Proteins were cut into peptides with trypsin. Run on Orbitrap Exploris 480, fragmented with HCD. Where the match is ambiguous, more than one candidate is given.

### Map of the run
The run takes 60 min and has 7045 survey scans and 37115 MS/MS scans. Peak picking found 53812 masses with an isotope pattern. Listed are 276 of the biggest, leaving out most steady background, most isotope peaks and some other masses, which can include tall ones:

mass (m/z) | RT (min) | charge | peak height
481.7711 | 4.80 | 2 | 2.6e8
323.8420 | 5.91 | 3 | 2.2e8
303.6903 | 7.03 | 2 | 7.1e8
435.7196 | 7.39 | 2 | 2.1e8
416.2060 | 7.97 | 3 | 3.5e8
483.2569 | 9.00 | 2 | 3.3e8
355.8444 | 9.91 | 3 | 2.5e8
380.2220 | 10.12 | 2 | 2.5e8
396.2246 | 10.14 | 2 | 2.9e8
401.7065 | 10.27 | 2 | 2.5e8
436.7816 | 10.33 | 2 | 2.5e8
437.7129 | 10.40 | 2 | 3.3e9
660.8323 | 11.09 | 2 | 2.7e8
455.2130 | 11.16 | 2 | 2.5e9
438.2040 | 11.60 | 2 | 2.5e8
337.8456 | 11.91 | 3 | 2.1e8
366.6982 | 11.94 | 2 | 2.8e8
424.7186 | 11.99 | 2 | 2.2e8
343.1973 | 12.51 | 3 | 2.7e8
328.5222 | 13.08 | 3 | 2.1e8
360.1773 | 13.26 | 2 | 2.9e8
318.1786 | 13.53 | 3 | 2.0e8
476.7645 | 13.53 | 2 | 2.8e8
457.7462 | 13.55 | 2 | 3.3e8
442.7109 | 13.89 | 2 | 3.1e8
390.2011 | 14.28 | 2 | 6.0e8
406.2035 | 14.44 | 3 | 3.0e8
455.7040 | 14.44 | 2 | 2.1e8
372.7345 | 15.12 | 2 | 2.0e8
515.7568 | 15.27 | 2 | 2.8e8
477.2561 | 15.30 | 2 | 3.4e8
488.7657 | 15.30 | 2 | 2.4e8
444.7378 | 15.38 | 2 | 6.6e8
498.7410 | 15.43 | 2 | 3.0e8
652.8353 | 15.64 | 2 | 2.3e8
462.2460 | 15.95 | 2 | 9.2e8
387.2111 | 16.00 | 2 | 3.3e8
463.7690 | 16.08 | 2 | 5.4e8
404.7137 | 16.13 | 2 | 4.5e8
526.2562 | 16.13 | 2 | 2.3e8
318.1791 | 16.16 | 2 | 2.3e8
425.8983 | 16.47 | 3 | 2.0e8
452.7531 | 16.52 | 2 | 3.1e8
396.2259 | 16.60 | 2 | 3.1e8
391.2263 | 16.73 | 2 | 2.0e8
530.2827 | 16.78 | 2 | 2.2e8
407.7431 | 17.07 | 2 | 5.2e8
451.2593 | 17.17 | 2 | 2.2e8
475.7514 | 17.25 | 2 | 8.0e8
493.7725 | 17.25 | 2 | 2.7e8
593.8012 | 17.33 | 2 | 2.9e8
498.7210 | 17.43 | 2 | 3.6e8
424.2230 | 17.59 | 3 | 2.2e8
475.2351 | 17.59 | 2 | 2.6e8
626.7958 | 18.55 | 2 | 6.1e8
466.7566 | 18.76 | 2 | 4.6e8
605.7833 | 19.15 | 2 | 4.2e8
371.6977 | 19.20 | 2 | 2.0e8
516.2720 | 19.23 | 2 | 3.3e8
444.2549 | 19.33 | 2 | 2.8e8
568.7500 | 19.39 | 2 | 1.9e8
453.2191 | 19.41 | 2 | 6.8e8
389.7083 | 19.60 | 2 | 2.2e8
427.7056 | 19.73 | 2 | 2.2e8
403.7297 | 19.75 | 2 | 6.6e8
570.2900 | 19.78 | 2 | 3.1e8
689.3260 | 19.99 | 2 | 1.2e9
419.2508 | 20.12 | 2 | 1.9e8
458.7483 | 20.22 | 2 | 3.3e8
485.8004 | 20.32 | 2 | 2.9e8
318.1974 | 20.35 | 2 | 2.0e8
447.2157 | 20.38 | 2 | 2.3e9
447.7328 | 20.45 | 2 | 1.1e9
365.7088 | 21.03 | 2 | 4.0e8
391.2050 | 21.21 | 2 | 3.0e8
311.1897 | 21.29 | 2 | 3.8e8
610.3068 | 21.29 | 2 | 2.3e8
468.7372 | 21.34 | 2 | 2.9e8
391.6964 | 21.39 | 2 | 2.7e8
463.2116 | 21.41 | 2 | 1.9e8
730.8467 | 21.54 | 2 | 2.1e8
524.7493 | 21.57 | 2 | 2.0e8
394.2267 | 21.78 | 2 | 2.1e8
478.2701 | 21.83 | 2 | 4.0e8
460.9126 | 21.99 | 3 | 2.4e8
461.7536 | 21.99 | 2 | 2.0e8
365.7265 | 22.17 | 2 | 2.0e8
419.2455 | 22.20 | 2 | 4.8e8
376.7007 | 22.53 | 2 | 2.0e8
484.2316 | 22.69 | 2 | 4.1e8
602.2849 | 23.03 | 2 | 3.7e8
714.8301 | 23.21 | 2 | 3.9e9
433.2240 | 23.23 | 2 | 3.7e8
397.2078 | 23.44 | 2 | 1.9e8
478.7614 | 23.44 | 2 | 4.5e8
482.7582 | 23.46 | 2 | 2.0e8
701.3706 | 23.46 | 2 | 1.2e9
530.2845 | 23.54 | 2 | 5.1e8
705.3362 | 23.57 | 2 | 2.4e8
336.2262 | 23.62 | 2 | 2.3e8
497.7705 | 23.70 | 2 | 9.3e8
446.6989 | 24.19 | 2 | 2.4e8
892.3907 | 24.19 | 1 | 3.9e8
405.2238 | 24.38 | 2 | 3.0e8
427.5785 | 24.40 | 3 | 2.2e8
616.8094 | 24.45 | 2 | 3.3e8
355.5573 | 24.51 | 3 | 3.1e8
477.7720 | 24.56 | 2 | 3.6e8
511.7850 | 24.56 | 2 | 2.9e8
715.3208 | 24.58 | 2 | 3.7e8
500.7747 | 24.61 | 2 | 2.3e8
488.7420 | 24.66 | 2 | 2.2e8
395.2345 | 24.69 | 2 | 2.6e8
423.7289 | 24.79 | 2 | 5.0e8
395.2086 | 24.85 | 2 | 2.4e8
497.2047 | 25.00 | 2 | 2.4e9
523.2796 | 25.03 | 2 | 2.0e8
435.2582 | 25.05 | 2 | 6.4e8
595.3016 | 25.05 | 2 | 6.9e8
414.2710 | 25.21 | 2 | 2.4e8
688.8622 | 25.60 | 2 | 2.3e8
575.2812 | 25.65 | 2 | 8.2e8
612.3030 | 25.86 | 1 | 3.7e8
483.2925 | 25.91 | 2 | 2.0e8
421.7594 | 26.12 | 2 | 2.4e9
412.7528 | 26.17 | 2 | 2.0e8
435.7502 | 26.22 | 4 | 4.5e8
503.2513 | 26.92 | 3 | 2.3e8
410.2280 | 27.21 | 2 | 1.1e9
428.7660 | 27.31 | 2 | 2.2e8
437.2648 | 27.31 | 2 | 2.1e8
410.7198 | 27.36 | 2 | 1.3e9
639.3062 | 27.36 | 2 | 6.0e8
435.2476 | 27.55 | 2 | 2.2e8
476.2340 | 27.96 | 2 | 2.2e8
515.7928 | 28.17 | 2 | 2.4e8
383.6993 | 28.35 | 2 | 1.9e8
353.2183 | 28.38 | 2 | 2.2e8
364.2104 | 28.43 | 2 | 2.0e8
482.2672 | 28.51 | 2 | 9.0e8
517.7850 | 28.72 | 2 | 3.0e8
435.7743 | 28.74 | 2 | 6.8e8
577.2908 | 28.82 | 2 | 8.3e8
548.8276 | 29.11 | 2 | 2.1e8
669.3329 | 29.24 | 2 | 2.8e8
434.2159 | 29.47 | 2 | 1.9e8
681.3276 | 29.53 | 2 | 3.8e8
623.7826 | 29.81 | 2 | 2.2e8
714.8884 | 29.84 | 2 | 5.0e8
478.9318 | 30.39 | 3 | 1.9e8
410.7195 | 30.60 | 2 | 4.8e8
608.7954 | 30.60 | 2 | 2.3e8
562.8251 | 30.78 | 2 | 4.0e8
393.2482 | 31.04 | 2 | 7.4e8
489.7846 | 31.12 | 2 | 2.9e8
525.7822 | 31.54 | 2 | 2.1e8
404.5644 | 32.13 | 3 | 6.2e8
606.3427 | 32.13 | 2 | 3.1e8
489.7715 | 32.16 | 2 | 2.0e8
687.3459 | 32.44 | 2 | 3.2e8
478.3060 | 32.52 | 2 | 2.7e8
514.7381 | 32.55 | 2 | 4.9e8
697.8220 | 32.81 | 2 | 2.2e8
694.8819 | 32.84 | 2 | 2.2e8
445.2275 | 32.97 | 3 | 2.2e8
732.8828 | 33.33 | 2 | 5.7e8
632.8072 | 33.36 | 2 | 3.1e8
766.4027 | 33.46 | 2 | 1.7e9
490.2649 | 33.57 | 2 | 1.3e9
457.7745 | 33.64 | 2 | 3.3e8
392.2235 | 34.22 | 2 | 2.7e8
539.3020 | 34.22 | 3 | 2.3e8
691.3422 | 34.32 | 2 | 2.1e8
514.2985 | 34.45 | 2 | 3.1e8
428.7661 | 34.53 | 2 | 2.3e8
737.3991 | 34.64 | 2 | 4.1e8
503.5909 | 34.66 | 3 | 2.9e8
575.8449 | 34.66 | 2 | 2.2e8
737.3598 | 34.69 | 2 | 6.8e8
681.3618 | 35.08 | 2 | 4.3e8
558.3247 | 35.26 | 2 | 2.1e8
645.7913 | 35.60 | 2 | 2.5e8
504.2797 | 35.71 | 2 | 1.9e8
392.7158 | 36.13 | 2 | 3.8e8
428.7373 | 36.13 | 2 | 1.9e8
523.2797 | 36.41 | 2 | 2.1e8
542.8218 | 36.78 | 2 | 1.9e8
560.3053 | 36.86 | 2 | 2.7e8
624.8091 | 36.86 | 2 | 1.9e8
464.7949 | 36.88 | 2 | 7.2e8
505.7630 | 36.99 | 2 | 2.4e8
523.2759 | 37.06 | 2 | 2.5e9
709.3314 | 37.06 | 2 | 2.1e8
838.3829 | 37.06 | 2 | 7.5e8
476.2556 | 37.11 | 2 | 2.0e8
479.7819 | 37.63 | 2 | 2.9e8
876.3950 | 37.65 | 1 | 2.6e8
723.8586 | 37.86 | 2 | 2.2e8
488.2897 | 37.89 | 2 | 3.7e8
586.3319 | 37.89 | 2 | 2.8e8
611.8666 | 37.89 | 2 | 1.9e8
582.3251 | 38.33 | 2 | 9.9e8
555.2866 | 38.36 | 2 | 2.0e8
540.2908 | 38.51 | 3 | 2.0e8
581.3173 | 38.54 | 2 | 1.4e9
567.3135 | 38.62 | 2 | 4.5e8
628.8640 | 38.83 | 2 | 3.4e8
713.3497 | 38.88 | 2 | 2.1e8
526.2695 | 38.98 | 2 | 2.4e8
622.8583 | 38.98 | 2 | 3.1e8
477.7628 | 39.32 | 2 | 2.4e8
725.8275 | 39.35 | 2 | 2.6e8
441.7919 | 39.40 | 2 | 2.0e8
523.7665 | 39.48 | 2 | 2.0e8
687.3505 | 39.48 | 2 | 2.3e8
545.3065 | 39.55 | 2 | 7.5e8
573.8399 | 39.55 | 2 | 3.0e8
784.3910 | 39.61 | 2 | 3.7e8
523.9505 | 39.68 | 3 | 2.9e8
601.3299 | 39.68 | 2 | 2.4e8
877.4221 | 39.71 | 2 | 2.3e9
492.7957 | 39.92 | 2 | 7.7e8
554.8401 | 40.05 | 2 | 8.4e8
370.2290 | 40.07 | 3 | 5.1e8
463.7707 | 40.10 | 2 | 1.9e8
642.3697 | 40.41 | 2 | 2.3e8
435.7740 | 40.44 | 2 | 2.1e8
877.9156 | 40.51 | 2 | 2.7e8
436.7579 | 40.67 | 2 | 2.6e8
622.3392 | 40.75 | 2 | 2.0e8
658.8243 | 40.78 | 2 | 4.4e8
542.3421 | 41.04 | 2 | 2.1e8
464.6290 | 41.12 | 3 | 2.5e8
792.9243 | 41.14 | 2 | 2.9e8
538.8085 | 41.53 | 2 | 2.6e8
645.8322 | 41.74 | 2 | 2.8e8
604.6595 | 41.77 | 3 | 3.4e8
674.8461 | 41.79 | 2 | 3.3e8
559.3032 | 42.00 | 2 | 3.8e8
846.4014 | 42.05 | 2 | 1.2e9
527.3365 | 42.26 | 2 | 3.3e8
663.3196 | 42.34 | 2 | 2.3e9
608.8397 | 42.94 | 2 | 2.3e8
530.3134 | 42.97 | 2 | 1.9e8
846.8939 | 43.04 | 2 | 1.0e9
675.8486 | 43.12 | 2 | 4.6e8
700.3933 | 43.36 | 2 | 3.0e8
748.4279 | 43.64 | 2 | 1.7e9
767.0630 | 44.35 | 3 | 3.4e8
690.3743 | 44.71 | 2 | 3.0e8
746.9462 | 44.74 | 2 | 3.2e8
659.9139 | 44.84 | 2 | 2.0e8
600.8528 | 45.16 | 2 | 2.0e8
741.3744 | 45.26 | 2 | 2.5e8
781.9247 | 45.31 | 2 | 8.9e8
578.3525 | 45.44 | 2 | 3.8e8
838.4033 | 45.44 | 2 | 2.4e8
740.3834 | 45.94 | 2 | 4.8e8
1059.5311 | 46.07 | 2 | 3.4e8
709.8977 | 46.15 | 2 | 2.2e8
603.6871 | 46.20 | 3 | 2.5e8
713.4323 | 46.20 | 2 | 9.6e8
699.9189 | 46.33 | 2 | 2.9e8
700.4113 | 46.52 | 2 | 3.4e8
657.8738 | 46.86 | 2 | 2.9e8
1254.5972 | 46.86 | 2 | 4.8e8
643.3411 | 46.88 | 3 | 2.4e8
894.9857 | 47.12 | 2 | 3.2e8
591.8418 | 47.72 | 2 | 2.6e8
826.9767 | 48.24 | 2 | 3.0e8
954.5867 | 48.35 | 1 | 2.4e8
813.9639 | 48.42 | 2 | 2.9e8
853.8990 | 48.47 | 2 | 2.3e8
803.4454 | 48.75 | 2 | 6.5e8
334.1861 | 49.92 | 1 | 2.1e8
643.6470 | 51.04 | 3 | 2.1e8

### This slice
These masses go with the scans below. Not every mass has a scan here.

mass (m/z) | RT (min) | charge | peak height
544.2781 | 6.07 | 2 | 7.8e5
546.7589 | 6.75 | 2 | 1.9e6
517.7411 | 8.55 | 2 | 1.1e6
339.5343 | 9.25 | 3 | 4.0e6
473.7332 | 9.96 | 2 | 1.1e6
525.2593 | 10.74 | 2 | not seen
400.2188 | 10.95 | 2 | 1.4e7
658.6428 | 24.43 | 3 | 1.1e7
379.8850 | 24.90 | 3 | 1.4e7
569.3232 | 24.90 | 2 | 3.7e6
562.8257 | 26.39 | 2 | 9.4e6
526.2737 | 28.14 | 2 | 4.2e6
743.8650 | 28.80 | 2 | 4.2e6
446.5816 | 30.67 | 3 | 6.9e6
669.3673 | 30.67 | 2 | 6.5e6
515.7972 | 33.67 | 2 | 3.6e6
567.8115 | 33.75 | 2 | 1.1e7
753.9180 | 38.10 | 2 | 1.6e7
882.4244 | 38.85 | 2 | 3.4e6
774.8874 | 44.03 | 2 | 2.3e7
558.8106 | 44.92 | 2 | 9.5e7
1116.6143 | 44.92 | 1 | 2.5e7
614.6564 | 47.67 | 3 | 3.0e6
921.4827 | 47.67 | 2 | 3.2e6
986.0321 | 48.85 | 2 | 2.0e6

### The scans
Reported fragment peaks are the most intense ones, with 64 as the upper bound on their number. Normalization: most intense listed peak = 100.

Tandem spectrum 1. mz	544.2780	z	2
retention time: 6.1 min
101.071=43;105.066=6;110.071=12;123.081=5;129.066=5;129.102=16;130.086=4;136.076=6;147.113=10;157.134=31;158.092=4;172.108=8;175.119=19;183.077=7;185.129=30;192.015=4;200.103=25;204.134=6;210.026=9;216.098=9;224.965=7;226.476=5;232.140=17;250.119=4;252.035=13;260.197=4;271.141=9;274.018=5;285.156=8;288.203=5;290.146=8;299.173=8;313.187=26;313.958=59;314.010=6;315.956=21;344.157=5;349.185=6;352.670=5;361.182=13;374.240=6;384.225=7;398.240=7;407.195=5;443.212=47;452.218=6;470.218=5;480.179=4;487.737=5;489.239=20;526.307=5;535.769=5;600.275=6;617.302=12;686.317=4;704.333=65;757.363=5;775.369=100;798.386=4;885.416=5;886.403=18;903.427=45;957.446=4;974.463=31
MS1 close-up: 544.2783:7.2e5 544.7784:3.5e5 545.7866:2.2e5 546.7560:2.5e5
Suggested sequence: IAQASQQEGR, probability 99%
Labelled peaks: 101.07 = imm(Q) | 157.13 = a2 | 158.09 = y1-17 | 172.11 = internal-AQ-28 | 175.12 = y1 | 185.13 = b2 | 200.10 = internal-AQ | 216.10 = internal-SQ | 232.14 = y2 | 271.14 = internal-AQA | 313.19 = b3 | 344.16 = y3-17 | 352.67 = y6^2 | 361.18 = y3 | 384.23 = b4 | 443.21 = y8-18^2 | 452.22 = y8^2 | 487.74 = y9^2 | 489.24 = y4 | 535.77 = precursor-17^2 | 600.28 = y5-17 | 617.30 = y5 | 686.32 = y6-18 | 704.33 = y6 | 757.36 = y7-18 | 775.37 = y7 | 885.42 = y8-18 | 886.40 = y8-17 | 903.43 = y8 | 957.45 = y9-17 | 974.46 = y9

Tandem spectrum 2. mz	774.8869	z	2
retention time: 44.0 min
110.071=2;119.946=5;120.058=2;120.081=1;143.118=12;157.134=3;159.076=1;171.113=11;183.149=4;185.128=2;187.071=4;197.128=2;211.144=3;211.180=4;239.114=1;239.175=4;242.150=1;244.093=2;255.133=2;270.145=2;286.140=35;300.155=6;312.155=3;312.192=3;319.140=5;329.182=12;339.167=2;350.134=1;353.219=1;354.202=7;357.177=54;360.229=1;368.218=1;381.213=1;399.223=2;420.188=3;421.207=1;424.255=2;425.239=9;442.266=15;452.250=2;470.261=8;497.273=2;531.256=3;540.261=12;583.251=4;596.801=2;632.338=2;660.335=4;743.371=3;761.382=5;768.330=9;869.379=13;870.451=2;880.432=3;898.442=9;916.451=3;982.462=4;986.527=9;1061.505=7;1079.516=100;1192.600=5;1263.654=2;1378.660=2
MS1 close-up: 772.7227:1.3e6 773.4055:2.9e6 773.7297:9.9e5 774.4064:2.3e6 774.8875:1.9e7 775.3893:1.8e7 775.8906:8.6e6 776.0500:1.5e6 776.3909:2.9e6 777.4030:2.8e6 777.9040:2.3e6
Suggested sequence: GIDALPLTGQYTHY, probability 99%
Labelled peaks: 110.07 = imm(H) | 143.12 = a2 | 157.13 = internal-AL-28 | 159.08 = internal-TG | 171.11 = b2 | 183.15 = internal-LP-28 | 185.13 = internal-AL | 187.07 = internal-DA | 211.14 = internal-LP | 239.11 = internal-TH | 286.14 = b3 | 300.16 = internal-IDA | 312.19 = internal-PLT | 319.14 = y2 | 329.18 = a4 | 339.17 = b4-18 | 357.18 = b4 | 420.19 = y3 | 442.27 = a5 | 452.25 = b5-18 | 470.26 = b5 | 497.27 = internal-PLTGQ | 531.26 = y9-18^2 | 540.26 = y9^2 | 583.25 = y4 | 596.80 = y10^2 | 660.34 = internal-PLTGQY | 768.33 = y6 | 869.38 = y7 | 982.46 = y8 | 1061.51 = y9-18 | 1079.52 = y9 | 1192.60 = y10 | 1378.66 = y12

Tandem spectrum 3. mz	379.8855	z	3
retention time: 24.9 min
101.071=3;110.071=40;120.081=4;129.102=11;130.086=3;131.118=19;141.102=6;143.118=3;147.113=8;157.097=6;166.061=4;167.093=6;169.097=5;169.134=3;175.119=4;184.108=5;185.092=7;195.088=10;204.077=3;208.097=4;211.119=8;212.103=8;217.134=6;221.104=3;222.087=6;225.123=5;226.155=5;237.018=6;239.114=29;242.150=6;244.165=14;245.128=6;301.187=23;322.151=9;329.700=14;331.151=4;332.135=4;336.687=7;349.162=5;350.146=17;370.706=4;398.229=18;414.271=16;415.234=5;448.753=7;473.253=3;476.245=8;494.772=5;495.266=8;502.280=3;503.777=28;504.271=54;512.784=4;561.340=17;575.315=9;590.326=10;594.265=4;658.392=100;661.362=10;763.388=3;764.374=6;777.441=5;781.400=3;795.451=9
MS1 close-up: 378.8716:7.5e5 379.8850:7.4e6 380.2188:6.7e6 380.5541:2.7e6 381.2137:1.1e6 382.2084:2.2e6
Suggested sequence: LQTHPFLGPK, probability 99%
Labelled peaks: 101.07 = imm(Q) | 110.07 = imm(H) | 120.08 = imm(F) | 129.10 = y1-18 | 130.09 = y1-17 | 147.11 = y1 | 211.12 = internal-TH-28 | 217.13 = internal-PF-28 | 221.10 = internal-TH-18 | 225.12 = b2-17 | 226.16 = y2-18 | 239.11 = internal-TH | 242.15 = b2 | 244.17 = y2 | 245.13 = internal-PF | 301.19 = y3 | 329.70 = y6^2 | 398.23 = y7^2 | 414.27 = y4 | 415.23 = internal-PFLG | 448.75 = y8^2 | 503.78 = y9-18^2 | 504.27 = y9-17^2 | 512.78 = y9^2 | 561.34 = y5 | 658.39 = y6 | 795.45 = y7

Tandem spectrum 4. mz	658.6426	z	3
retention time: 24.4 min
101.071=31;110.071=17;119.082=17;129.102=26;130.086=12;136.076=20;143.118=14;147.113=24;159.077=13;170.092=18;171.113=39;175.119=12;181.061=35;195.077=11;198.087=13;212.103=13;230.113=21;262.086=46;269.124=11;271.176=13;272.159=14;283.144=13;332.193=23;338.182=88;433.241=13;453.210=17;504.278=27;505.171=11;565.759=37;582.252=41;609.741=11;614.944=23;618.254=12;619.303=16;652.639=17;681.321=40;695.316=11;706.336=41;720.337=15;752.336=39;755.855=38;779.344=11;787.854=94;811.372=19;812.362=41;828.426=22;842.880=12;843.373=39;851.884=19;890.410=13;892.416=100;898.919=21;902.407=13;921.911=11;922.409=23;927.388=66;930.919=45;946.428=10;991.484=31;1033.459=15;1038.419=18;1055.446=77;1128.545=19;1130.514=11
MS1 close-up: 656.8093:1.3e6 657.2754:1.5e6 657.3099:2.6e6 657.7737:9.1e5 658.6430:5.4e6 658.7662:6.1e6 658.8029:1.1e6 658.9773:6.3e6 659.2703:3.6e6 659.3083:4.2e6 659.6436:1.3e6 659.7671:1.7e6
Suggested sequence: LGTQANNM[Oxidation]HVWSDATGQK, probability 99%
Labelled peaks: 101.07 = imm(Q) | 110.07 = imm(H) | 129.10 = y1-18 | 130.09 = y1-17 | 143.12 = a2 | 147.11 = y1 | 159.08 = internal-GT | 171.11 = b2 | 212.10 = internal-TQ-18 | 230.11 = internal-TQ | 262.09 = internal-NM[Oxidation] | 272.16 = b3 | 332.19 = y3 | 433.24 = y4 | 504.28 = y5 | 619.30 = y6 | 652.64 = precursor-18^3 | 695.32 = y12^2 | 706.34 = y7 | 720.34 = y13-64^2 | 752.34 = y13^2 | 755.86 = y14-64^2 | 779.34 = y14-17^2 | 787.85 = y14^2 | 842.88 = y15-18^2 | 843.37 = y15-17^2 | 851.88 = y15^2 | 892.42 = y8 | 898.92 = y17-64^2 | 902.41 = y16^2 | 921.91 = y17-18^2 | 922.41 = y17-17^2 | 930.92 = y17^2 | 991.48 = y9 | 1128.55 = y10

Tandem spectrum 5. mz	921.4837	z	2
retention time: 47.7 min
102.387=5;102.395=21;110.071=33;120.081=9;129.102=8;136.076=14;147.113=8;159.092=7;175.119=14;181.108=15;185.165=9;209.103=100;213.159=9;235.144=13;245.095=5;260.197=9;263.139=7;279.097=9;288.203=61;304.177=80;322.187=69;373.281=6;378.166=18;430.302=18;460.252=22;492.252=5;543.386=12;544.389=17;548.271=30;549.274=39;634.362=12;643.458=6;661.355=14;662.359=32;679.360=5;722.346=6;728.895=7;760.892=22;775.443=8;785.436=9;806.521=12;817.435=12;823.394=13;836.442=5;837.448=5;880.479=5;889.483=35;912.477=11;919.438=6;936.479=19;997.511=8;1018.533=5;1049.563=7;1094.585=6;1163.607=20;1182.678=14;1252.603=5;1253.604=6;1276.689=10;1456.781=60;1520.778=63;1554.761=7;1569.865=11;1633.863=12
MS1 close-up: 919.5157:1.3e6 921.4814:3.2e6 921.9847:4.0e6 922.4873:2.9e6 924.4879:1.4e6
Suggested sequence: HALPM[Oxidation]INILTFDGDIR, probability 99%
Labelled peaks: 110.07 = imm(H) | 120.08 = imm(F) | 175.12 = y1 | 181.11 = a2 | 209.10 = b2 | 245.10 = internal-PM[Oxidation] | 288.20 = y2 | 304.18 = b3-18 | 322.19 = b3 | 460.25 = y4 | 661.36 = b6-18 | 679.36 = b6 | 722.35 = y6 | 728.90 = y13-64^2 | 760.89 = y13^2 | 785.44 = y14-64^2 | 817.44 = y14^2 | 823.39 = y7 | 889.48 = precursor-64^2 | 912.48 = precursor-18^2 | 936.48 = y8 | 1049.56 = y9 | 1163.61 = y10 | 1276.69 = y11 | 1456.78 = y13-64 | 1520.78 = y13 | 1554.76 = b14 | 1569.87 = y14-64 | 1633.86 = y14

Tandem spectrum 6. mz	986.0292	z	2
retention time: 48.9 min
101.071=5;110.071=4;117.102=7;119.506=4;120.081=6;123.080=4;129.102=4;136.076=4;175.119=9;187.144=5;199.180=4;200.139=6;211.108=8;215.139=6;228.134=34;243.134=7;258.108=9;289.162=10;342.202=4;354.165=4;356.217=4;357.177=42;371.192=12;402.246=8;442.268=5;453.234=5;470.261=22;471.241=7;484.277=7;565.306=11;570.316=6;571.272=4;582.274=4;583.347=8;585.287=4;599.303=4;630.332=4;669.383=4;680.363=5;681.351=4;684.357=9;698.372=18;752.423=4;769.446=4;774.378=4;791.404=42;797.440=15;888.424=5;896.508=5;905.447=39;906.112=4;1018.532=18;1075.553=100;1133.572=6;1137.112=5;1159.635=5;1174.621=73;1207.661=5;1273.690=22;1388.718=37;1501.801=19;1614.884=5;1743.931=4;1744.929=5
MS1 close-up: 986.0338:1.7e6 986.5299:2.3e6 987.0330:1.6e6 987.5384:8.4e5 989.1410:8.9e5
Suggested sequence: VQELLDVVGLNPEYINR, probability 99%
Labelled peaks: 101.07 = imm(Q) | 136.08 = imm(Y) | 175.12 = y1 | 200.14 = a2 | 211.11 = b2-17 | 215.14 = internal-EL-28 | 228.13 = b2 | 243.13 = internal-EL | 258.11 = internal-QE | 289.16 = y2 | 342.20 = internal-LLD | 356.22 = internal-ELL | 357.18 = b3 | 371.19 = internal-QEL | 402.25 = y3 | 442.27 = a4 | 453.23 = b4-17 | 470.26 = b4 | 471.24 = internal-ELLD | 484.28 = internal-QELL | 565.31 = y4 | 583.35 = b5 | 680.36 = b6-18 | 681.35 = b6-17 | 698.37 = b6 | 769.45 = a7 | 774.38 = y6-17 | 791.40 = y6 | 797.44 = b7 | 888.42 = y7-17 | 896.51 = b8 | 905.45 = y7 | 1018.53 = y8 | 1075.55 = y9 | 1174.62 = y10 | 1273.69 = y11 | 1388.72 = y12 | 1501.80 = y13 | 1614.88 = y14 | 1743.93 = y15 | 1744.93 = y15+i

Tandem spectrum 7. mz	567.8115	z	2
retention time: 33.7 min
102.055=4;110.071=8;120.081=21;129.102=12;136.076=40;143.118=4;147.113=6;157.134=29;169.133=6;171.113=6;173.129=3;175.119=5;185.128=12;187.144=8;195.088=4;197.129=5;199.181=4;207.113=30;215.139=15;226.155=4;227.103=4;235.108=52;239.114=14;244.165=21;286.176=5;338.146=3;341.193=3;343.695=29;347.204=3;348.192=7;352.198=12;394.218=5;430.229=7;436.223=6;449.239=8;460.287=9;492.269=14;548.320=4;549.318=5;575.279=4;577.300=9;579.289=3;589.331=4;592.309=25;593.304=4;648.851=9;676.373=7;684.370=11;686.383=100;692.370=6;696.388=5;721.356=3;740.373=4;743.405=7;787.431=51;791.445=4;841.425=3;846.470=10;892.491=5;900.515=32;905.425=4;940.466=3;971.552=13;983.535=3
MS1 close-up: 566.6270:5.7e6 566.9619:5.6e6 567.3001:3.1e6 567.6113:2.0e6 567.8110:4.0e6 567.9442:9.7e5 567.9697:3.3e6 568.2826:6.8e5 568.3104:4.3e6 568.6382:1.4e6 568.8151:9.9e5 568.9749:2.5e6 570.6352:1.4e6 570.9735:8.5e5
Suggested sequence: YAITPEIATR, probability 99%
Labelled peaks: 102.06 = imm(E) | 136.08 = imm(Y) | 157.13 = internal-AI-28 | 175.12 = y1 | 185.13 = internal-AI | 187.14 = internal-IT-28 | 197.13 = internal-IT-18 | 207.11 = a2 | 215.14 = internal-IT | 227.10 = internal-PE | 235.11 = b2 | 286.18 = internal-AIT | 343.70 = y6^2 | 347.20 = y3 | 348.19 = b3 | 394.22 = y7^2 | 449.24 = b4 | 460.29 = y4 | 589.33 = y5 | 686.38 = y6 | 787.43 = y7 | 900.52 = y8 | 971.55 = y9

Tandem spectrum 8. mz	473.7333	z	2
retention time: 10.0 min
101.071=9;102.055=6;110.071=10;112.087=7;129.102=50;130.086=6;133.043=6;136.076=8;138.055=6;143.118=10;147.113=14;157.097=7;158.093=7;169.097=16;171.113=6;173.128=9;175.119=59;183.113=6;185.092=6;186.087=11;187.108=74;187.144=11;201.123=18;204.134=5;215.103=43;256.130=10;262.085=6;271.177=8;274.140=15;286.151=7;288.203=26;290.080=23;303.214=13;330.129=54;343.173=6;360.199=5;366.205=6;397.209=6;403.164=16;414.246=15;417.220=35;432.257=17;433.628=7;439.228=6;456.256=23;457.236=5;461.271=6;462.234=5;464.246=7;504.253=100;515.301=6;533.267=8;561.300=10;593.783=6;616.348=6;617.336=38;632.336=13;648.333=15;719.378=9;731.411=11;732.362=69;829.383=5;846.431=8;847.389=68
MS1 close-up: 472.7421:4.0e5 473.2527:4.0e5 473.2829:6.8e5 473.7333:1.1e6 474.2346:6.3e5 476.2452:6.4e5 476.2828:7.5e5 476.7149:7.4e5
Suggested sequence: VDDLSGGQR, probability 99%
Labelled peaks: 101.07 = imm(Q) | 112.09 = imm(R-17) | 158.09 = y1-17 | 173.13 = internal-LS-28 | 175.12 = y1 | 183.11 = internal-LS-18 | 186.09 = internal-GQ | 187.11 = a2 | 201.12 = internal-LS | 215.10 = b2 | 286.15 = y2-17 | 330.13 = b3 | 343.17 = y3-17 | 360.20 = y3 | 417.22 = y4 | 504.25 = y5 | 617.34 = y6 | 732.36 = y7 | 829.38 = y8-18 | 847.39 = y8

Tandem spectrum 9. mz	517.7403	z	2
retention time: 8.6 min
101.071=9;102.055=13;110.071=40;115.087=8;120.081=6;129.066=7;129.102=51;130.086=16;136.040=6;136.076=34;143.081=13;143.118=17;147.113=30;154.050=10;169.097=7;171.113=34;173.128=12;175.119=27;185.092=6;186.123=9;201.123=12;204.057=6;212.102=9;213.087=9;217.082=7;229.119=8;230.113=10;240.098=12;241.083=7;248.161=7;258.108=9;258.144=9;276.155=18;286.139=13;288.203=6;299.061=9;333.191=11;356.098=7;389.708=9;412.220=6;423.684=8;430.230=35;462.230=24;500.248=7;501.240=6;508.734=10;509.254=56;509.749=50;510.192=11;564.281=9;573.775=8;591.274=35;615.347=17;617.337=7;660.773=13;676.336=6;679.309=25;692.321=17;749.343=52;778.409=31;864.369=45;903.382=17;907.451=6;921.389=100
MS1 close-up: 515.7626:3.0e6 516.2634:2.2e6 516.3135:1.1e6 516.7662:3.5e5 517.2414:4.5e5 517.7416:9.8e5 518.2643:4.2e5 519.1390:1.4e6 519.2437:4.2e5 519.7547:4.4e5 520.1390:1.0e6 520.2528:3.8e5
Suggested sequence: LGDGTEESAR, probability 99%
Labelled peaks: 102.06 = imm(E) | 143.12 = a2 | 171.11 = b2 | 175.12 = y1 | 258.14 = a3 | 286.14 = b3 | 333.19 = y3 | 423.68 = y8-18^2 | 462.23 = y4 | 508.73 = precursor-18^2 | 591.27 = y5 | 692.32 = y6 | 749.34 = y7 | 864.37 = y8 | 903.38 = y9-18 | 921.39 = y9

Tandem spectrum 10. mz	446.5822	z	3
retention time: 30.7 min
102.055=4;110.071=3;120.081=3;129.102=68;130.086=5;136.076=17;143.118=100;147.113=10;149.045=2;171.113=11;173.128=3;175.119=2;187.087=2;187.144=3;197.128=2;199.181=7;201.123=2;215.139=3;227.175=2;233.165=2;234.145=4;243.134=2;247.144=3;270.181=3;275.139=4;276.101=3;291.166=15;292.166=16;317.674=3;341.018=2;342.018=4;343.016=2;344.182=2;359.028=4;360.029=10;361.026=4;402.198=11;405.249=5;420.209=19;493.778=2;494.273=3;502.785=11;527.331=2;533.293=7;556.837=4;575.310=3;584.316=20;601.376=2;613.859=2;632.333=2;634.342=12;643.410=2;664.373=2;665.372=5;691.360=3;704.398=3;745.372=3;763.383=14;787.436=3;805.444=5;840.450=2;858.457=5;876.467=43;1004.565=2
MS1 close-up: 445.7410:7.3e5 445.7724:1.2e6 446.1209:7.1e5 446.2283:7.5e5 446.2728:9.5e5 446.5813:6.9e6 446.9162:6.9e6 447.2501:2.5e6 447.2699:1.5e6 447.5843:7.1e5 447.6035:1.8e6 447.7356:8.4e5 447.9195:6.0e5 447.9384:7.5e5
Suggested sequence: GIYKLETIEGSK, probability 99%
Labelled peaks: 102.06 = imm(E) | 129.10 = y1-18 | 130.09 = y1-17 | 136.08 = imm(Y) | 143.12 = a2 | 147.11 = y1 | 171.11 = b2 | 187.14 = internal-TI-28 | 197.13 = internal-TI-18 | 215.14 = internal-TI | 234.15 = y2 | 243.13 = internal-LE | 291.17 = y3 | 292.17 = internal-YK | 317.67 = y6^2 | 344.18 = internal-LET | 402.20 = y4-18 | 405.25 = internal-IYK | 420.21 = y4 | 493.78 = y9-18^2 | 494.27 = y9-17^2 | 502.79 = y9^2 | 533.29 = y5 | 575.31 = y10-18^2 | 584.32 = y10^2 | 634.34 = y6 | 704.40 = b6 | 745.37 = y7-18 | 763.38 = y7 | 787.44 = b7-18 | 805.44 = b7 | 858.46 = y8-18 | 876.47 = y8 | 1004.57 = y9

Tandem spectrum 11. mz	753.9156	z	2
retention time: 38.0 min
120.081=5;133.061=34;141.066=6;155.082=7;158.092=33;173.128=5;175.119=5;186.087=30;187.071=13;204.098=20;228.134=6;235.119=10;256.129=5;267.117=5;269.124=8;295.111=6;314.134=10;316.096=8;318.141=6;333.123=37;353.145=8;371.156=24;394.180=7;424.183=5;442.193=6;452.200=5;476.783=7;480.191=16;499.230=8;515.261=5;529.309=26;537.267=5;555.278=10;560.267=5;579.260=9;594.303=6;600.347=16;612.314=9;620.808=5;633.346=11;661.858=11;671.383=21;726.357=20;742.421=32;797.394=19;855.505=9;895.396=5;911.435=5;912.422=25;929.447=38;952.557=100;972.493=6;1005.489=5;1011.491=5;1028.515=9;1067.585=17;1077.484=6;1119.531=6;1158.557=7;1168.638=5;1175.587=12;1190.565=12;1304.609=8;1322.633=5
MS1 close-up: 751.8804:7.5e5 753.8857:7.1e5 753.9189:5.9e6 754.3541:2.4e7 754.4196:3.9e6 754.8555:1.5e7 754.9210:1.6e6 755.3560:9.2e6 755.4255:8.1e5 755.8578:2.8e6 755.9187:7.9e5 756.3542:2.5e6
Suggested sequence: LAGPTDPIAAAPGSIR, probability 99%
Labelled peaks: 158.09 = y1-17 | 175.12 = y1 | 256.13 = internal-GPT | 314.13 = internal-PTD | 371.16 = internal-GPTD | 476.78 = y10^2 | 529.31 = y5 | 537.27 = b6-18 | 555.28 = b6 | 600.35 = y6 | 633.35 = y13^2 | 661.86 = y14^2 | 671.38 = y7 | 742.42 = y8 | 855.51 = y9 | 952.56 = y10 | 1067.59 = y11 | 1168.64 = y12

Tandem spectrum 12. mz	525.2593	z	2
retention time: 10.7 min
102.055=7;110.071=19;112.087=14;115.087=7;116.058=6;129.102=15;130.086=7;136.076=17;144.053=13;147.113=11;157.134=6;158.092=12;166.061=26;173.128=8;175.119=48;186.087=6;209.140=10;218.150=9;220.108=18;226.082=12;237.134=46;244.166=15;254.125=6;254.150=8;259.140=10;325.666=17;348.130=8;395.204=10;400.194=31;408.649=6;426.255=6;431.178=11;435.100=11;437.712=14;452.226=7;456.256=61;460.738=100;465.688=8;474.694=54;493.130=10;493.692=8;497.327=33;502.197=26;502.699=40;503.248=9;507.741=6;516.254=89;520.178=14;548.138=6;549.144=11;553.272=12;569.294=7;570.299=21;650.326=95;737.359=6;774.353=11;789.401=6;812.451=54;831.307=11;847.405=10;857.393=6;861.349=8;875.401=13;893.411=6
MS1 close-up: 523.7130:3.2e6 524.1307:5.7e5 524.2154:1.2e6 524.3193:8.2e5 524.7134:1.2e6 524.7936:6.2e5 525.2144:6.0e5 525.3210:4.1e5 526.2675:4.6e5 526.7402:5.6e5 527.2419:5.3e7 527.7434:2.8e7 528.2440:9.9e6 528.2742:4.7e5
Suggested sequence: ENRPGGYTR, probability 99%
Labelled peaks: 102.06 = a1 | 112.09 = imm(R-17) | 136.08 = imm(Y) | 158.09 = y1-17 | 175.12 = y1 | 226.08 = b2-18 | 259.14 = y2-17 | 325.67 = y6^2 | 395.20 = y7-17^2 | 400.19 = b3 | 452.23 = y8-17^2 | 460.74 = y8^2 | 516.25 = precursor-18^2 | 553.27 = y5 | 650.33 = y6 | 774.35 = b7 | 789.40 = y7-17 | 847.41 = a8 | 857.39 = b8-18 | 875.40 = b8

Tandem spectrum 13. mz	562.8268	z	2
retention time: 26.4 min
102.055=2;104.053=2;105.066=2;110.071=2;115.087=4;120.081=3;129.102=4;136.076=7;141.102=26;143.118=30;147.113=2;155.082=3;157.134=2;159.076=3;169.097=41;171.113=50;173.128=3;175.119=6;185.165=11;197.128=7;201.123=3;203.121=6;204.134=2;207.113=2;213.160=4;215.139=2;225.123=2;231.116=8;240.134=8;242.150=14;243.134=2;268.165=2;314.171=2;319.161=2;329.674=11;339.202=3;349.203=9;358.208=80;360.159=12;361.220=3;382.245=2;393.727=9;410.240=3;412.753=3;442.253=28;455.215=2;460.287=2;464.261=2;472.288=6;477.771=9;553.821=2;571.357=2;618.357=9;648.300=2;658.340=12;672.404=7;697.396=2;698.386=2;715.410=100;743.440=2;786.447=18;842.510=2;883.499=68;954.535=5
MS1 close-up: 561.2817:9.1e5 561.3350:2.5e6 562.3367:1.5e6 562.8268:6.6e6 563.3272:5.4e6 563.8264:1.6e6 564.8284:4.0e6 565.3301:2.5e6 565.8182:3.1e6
Suggested sequence: GLAPAPGTVVSR, probability 99%
Labelled peaks: 141.10 = internal-AP-28 | 143.12 = a2 | 155.08 = internal-PG | 159.08 = internal-GT | 169.10 = internal-AP | 171.11 = b2 | 173.13 = internal-TV-28 | 175.12 = y1 | 201.12 = internal-TV | 240.13 = internal-APA | 242.15 = b3 | 339.20 = b4 | 349.20 = y7-18^2 | 358.21 = y7^2 | 361.22 = y3 | 382.25 = a5 | 393.73 = y8^2 | 410.24 = b5 | 442.25 = y9^2 | 460.29 = y4 | 477.77 = y10^2 | 553.82 = precursor-18^2 | 618.36 = y6 | 697.40 = y7-18 | 698.39 = y7-17 | 715.41 = y7 | 786.45 = y8 | 883.50 = y9 | 954.54 = y10

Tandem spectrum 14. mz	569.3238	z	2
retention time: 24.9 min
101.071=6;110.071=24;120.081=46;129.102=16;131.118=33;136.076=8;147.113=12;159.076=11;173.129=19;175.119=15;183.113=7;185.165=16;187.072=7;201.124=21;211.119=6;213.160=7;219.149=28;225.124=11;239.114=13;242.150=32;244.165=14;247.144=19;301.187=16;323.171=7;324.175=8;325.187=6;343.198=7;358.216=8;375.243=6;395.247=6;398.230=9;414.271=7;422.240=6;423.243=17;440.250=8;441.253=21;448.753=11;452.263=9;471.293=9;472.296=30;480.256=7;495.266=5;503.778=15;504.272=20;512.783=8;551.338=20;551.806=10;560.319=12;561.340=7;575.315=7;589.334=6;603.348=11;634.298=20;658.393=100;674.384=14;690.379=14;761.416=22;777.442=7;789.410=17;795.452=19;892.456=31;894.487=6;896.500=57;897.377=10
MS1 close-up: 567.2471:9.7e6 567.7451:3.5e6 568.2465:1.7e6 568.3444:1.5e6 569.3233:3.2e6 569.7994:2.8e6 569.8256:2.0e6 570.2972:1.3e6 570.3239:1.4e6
The same neutral mass as scan 3, at another charge and at about the same time. The peaks in common include that scan's y3, y4, y5, y6, y7, y7^2, y8^2 and y9^2.
Suggested sequence: LQTHPFLGPK, probability 99%
Labelled peaks: 101.07 = imm(Q) | 110.07 = imm(H) | 120.08 = imm(F) | 129.10 = y1-18 | 147.11 = y1 | 211.12 = internal-TH-28 | 225.12 = b2-17 | 239.11 = internal-TH | 242.15 = b2 | 244.17 = y2 | 301.19 = y3 | 325.19 = b3-18 | 343.20 = b3 | 358.22 = internal-PFL | 398.23 = y7^2 | 414.27 = y4 | 448.75 = y8^2 | 452.26 = a4 | 480.26 = b4 | 503.78 = y9-18^2 | 504.27 = y9-17^2 | 512.78 = y9^2 | 560.32 = precursor-18^2 | 561.34 = y5 | 658.39 = y6 | 795.45 = y7 | 894.49 = b8 | 896.50 = y8
Further peaks fit a co-eluting peptide: VFMATANGTVK (2+, m/z 569.80): 247.14 = b2 | 589.33 = y6 | 690.38 = y7 | 761.42 = y8 | 892.46 = y9

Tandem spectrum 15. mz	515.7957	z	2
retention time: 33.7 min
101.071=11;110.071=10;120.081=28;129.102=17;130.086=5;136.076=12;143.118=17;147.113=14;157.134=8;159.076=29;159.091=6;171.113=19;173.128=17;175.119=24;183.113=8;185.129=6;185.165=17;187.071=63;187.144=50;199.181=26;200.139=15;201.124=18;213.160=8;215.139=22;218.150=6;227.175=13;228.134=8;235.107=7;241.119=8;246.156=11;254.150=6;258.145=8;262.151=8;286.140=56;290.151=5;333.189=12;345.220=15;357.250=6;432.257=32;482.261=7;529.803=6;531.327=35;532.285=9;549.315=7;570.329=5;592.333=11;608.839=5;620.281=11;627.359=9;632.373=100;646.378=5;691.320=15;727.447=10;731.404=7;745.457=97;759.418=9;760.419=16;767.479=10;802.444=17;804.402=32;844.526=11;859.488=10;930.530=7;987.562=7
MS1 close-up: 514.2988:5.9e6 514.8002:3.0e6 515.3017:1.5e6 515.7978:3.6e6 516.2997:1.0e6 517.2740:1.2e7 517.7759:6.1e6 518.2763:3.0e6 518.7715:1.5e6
Suggested sequence: DAVLTVVASR, probability 99%
Labelled peaks: 143.12 = internal-AV-28 | 159.08 = a2 | 171.11 = internal-AV | 173.13 = internal-TV-28 | 175.12 = y1 | 183.11 = internal-TV-18 | 185.17 = internal-VL-28 | 187.07 = b2 | 187.14 = internal-LT-28 | 201.12 = internal-TV | 213.16 = internal-VL | 215.14 = internal-LT | 258.15 = a3 | 262.15 = y2 | 286.14 = b3 | 333.19 = y3 | 432.26 = y4 | 482.26 = b5-18 | 531.33 = y5 | 632.37 = y6 | 727.45 = y7-18 | 745.46 = y7 | 844.53 = y8

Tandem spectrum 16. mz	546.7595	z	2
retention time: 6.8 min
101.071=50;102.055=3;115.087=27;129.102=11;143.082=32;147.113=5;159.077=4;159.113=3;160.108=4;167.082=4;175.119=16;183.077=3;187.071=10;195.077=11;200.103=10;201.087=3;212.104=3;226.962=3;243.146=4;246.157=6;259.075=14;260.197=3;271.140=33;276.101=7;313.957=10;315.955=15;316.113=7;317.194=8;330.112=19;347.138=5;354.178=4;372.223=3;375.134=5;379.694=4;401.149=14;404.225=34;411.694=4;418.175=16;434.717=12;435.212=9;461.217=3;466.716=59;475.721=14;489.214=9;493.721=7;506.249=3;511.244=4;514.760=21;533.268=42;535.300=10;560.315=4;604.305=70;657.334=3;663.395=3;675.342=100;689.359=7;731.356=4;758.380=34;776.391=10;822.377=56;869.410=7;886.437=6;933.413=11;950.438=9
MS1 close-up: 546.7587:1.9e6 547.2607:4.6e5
Suggested sequence: AAQM[Oxidation]AAESAAR, probability 99%
Labelled peaks: 101.07 = imm(Q) | 102.06 = imm(E) | 115.09 = a2 | 143.08 = b2 | 159.08 = internal-SA | 175.12 = y1 | 183.08 = internal-AE-18 | 200.10 = internal-AQ | 201.09 = internal-AE | 243.15 = a3 | 246.16 = y2 | 271.14 = b3 | 276.10 = internal-QM[Oxidation] | 317.19 = y3 | 347.14 = internal-AQM[Oxidation] | 354.18 = b4-64 | 379.69 = y8-64^2 | 401.15 = b4-17 | 404.23 = y4 | 411.69 = y8^2 | 418.18 = b4 | 461.22 = a5 | 466.72 = y9-18^2 | 475.72 = y9^2 | 489.21 = b5 | 511.24 = y10^2 | 514.76 = precursor-64^2 | 533.27 = y5 | 604.31 = y6 | 657.33 = y7-18 | 675.34 = y7 | 758.38 = y8-64 | 822.38 = y8 | 886.44 = y9-64 | 933.41 = y9-17 | 950.44 = y9

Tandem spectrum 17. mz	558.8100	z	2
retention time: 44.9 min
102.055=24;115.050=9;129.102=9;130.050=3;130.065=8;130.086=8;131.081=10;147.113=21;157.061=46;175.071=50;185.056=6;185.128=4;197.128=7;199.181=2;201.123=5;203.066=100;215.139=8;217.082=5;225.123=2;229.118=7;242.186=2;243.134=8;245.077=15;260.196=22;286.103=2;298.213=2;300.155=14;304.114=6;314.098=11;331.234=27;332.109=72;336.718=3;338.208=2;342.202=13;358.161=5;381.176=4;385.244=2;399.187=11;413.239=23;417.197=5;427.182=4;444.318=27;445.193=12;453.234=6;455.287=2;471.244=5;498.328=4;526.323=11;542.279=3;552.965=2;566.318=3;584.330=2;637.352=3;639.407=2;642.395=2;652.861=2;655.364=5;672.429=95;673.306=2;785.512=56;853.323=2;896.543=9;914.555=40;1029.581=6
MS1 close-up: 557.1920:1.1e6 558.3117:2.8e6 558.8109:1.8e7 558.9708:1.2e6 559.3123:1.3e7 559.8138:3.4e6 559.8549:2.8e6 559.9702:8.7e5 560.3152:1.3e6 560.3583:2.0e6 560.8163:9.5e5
Suggested sequence: SDELLDIALK, probability 99%
Labelled peaks: 102.06 = imm(E) | 129.10 = y1-18 | 130.09 = y1-17 | 147.11 = y1 | 175.07 = a2 | 185.06 = b2-18 | 185.13 = internal-IA | 201.12 = internal-LD-28 | 203.07 = b2 | 215.14 = internal-EL-28 | 217.08 = internal-DE-28 | 225.12 = internal-EL-18 | 229.12 = internal-LD | 242.19 = y2-18 | 243.13 = internal-EL | 245.08 = internal-DE | 260.20 = y2 | 298.21 = internal-IAL | 300.16 = internal-DIA | 304.11 = a3 | 314.10 = b3-18 | 331.23 = y3 | 332.11 = b3 | 336.72 = y6^2 | 342.20 = internal-LLD | 358.16 = internal-DEL | 413.24 = internal-LDIA | 417.20 = a4 | 427.18 = b4-18 | 444.32 = y4 | 445.19 = b4 | 455.29 = internal-LLDI | 471.24 = internal-DELL | 672.43 = y6 | 673.31 = b6 | 785.51 = y7 | 896.54 = y8-18 | 914.56 = y8 | 1029.58 = y9

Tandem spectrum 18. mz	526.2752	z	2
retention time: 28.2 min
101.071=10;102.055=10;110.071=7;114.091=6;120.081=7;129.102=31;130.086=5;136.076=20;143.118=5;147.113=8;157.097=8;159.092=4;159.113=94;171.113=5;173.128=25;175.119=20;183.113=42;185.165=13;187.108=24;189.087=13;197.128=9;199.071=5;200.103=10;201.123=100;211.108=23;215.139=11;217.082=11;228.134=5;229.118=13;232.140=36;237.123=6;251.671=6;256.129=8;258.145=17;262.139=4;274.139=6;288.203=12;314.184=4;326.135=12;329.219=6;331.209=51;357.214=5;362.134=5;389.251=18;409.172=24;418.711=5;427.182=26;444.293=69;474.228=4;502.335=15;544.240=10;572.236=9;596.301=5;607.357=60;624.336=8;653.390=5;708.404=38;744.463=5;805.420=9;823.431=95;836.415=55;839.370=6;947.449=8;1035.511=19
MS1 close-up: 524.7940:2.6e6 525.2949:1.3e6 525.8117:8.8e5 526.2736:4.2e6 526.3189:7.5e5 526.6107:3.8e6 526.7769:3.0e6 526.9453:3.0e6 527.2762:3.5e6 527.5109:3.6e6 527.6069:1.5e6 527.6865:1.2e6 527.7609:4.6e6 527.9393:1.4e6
Suggested sequence: EVDTYIVGR, probability 99%
Labelled peaks: 102.06 = a1 | 129.10 = internal-VG-28 | 136.08 = imm(Y) | 157.10 = internal-VG | 175.12 = y1 | 189.09 = internal-DT-28 | 199.07 = internal-DT-18 | 201.12 = a2 | 211.11 = b2-18 | 217.08 = internal-DT | 229.12 = b2 | 232.14 = y2 | 314.18 = y3-17 | 326.14 = b3-18 | 331.21 = y3 | 427.18 = b4-18 | 444.29 = y4 | 607.36 = y5 | 708.40 = y6 | 805.42 = y7-18 | 823.43 = y7

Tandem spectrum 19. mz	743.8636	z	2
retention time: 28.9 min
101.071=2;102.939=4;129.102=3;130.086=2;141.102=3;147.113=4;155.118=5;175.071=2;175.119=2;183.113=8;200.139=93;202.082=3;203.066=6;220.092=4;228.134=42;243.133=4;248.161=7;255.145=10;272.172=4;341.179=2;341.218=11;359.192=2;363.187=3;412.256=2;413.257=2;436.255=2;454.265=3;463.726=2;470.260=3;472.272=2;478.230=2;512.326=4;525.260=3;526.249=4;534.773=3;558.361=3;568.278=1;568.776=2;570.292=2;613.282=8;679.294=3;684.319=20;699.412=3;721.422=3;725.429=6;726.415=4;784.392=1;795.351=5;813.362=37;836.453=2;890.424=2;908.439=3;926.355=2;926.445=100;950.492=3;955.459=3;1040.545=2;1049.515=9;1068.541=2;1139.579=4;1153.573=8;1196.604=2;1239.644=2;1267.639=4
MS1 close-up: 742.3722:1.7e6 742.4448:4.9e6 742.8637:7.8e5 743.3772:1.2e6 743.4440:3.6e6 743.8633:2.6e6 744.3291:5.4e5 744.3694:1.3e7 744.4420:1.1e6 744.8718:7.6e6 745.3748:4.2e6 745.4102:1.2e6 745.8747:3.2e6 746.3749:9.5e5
Suggested sequence: no peptide assigned

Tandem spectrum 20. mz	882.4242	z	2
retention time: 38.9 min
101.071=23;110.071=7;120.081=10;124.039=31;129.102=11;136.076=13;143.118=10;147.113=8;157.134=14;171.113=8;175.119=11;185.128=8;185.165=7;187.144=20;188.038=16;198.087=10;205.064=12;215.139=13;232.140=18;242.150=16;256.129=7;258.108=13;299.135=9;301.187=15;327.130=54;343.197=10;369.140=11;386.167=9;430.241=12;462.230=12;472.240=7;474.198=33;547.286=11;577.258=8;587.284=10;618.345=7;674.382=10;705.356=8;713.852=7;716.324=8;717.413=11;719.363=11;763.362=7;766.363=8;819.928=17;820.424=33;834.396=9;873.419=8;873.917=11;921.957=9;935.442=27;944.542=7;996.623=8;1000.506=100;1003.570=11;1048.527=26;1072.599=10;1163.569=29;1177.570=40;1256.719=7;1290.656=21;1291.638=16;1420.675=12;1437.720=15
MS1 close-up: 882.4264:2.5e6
Suggested sequence: [Delta:H(2)C(2)]-NGEFIEITEKDTEGR, probability 90%
Labelled peaks: 120.08 = imm(F) | 175.12 = y1 | 198.09 = b2 | 232.14 = y2 | 299.14 = a3 | 327.13 = b3 | 462.23 = y4 | 474.20 = b4 | 577.26 = y5 | 587.28 = b5 | 705.36 = y6 | 716.32 = b6 | 719.36 = y12^2 | 834.40 = y7 | 873.42 = precursor-18^2 | 873.92 = precursor-17^2 | 935.44 = y8 | 1048.53 = y9 | 1177.57 = y10 | 1290.66 = y11 | 1437.72 = y12

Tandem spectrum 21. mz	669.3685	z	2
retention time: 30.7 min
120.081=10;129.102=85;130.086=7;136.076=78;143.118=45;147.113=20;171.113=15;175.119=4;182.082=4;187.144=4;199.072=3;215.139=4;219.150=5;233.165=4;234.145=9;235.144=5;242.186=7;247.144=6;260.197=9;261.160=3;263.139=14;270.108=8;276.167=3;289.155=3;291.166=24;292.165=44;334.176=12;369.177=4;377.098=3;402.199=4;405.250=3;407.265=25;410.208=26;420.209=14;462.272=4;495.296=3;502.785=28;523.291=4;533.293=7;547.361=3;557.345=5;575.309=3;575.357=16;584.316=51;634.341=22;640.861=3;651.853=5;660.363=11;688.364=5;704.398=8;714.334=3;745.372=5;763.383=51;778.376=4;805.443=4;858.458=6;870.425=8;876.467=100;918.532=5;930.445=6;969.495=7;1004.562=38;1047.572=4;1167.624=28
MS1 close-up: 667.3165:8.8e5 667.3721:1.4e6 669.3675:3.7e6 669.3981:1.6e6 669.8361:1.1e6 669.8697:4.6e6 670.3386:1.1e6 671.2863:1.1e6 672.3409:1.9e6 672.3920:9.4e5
Same neutral mass as scan 10, at another charge and at about the same time. The peaks in common include scan 10's y4, y5, y6, y7, y8, y9, y9^2 and y10^2.
Suggested sequence: GIYKLETIEGSK, probability 99%
Labelled peaks: 129.10 = y1-18 | 130.09 = y1-17 | 136.08 = imm(Y) | 143.12 = a2 | 147.11 = y1 | 171.11 = b2 | 187.14 = internal-TI-28 | 215.14 = internal-TI | 234.15 = y2 | 242.19 = internal-KL | 291.17 = y3 | 292.17 = internal-YK | 334.18 = b3 | 402.20 = y4-18 | 405.25 = internal-IYK | 420.21 = y4 | 462.27 = b4 | 502.79 = y9^2 | 533.29 = y5 | 547.36 = a5 | 557.35 = b5-18 | 575.31 = y10-18^2 | 575.36 = b5 | 584.32 = y10^2 | 634.34 = y6 | 640.86 = y11^2 | 660.36 = precursor-18^2 | 704.40 = b6 | 745.37 = y7-18 | 763.38 = y7 | 805.44 = b7 | 858.46 = y8-18 | 876.47 = y8 | 918.53 = b8 | 1004.56 = y9 | 1047.57 = b9 | 1167.62 = y10

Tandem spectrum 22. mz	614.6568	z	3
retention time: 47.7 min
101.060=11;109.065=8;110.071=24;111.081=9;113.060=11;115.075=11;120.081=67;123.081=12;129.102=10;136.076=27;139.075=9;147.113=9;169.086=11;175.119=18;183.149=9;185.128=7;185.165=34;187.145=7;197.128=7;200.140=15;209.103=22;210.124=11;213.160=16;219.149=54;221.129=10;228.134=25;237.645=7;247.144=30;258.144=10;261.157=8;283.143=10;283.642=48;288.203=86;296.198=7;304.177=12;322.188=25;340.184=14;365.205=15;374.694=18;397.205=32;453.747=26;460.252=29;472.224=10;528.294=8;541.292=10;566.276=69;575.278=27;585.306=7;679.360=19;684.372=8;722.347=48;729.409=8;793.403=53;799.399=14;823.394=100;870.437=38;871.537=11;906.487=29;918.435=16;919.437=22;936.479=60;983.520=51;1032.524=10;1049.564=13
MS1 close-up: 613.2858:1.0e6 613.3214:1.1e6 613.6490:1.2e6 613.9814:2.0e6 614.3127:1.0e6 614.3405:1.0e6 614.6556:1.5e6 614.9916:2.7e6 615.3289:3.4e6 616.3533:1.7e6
Same neutral mass as scan 5, in a different charge state and at about the same time. Recurring here: that scan's b6, y1, y2, y4, y6, y7, y8 and y9.
Suggested sequence: HALPM[Oxidation]INILTFDGDIR, probability 99%
Labelled peaks: 110.07 = imm(H) | 120.08 = imm(F) | 175.12 = y1 | 185.13 = internal-AL | 200.14 = internal-IN-28 | 209.10 = b2 | 210.12 = b4^2 | 228.13 = internal-IN | 283.64 = b5^2 | 288.20 = y2 | 304.18 = b3-18 | 322.19 = b3 | 340.18 = b6^2 | 397.21 = b7^2 | 453.75 = b8^2 | 460.25 = y4 | 472.22 = internal-PM[Oxidation]IN | 566.28 = b5 | 575.28 = y5 | 585.31 = internal-PM[Oxidation]INI | 679.36 = b6 | 722.35 = y6 | 729.41 = b7-64 | 793.40 = b7 | 823.39 = y7 | 906.49 = b8 | 936.48 = y8 | 1049.56 = y9

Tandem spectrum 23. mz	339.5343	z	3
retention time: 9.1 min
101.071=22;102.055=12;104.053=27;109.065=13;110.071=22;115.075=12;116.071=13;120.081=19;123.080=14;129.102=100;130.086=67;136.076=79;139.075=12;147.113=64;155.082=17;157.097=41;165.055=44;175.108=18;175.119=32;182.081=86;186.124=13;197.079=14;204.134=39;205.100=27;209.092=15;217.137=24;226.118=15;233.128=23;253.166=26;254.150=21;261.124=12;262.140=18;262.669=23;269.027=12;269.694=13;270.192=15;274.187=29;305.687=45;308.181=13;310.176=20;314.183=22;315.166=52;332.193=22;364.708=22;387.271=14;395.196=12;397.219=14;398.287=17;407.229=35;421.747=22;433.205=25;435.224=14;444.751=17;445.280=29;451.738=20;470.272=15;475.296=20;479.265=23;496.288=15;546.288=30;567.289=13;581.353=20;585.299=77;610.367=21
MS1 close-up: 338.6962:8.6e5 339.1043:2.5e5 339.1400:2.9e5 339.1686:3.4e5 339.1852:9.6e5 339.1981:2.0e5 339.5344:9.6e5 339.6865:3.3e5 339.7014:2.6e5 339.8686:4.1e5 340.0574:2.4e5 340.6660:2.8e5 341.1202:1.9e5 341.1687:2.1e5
Suggested sequence: LRKPDPYK, probability 98%
Labelled peaks: 129.10 = y1-18 | 130.09 = y1-17 | 136.08 = imm(Y) | 147.11 = y1 | 253.17 = b2-17 | 270.19 = b2 | 305.69 = b5^2 | 310.18 = y2 | 398.29 = b3 | 407.23 = y3 | 610.37 = b5

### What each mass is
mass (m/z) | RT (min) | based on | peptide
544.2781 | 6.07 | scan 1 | IAQASQQEGR
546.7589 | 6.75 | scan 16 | AAQM[Oxidation]AAESAAR
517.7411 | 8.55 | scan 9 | LGDGTEESAR
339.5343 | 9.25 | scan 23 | LRKPDPYK
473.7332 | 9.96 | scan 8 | VDDLSGGQR
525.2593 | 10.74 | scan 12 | ENRPGGYTR
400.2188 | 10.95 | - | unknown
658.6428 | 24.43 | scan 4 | LGTQANNM[Oxidation]HVWSDATGQK
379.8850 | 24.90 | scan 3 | LQTHPFLGPK
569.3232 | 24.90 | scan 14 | LQTHPFLGPK
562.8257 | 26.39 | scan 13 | GLAPAPGTVVSR
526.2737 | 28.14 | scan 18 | EVDTYIVGR
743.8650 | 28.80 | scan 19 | unknown
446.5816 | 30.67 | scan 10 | GIYKLETIEGSK
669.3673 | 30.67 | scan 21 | GIYKLETIEGSK
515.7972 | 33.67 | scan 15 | DAVLTVVASR
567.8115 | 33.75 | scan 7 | YAITPEIATR
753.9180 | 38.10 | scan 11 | LAGPTDPIAAAPGSIR
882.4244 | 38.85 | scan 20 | [Delta:H(2)C(2)]-NGEFIEITEKDTEGR
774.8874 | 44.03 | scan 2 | GIDALPLTGQYTHY
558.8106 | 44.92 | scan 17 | SDELLDIALK
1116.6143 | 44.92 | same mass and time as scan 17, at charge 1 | SDELLDIALK
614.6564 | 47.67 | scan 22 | HALPM[Oxidation]INILTFDGDIR
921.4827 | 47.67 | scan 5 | HALPM[Oxidation]INILTFDGDIR
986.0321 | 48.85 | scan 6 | VQELLDVVGLNPEYINR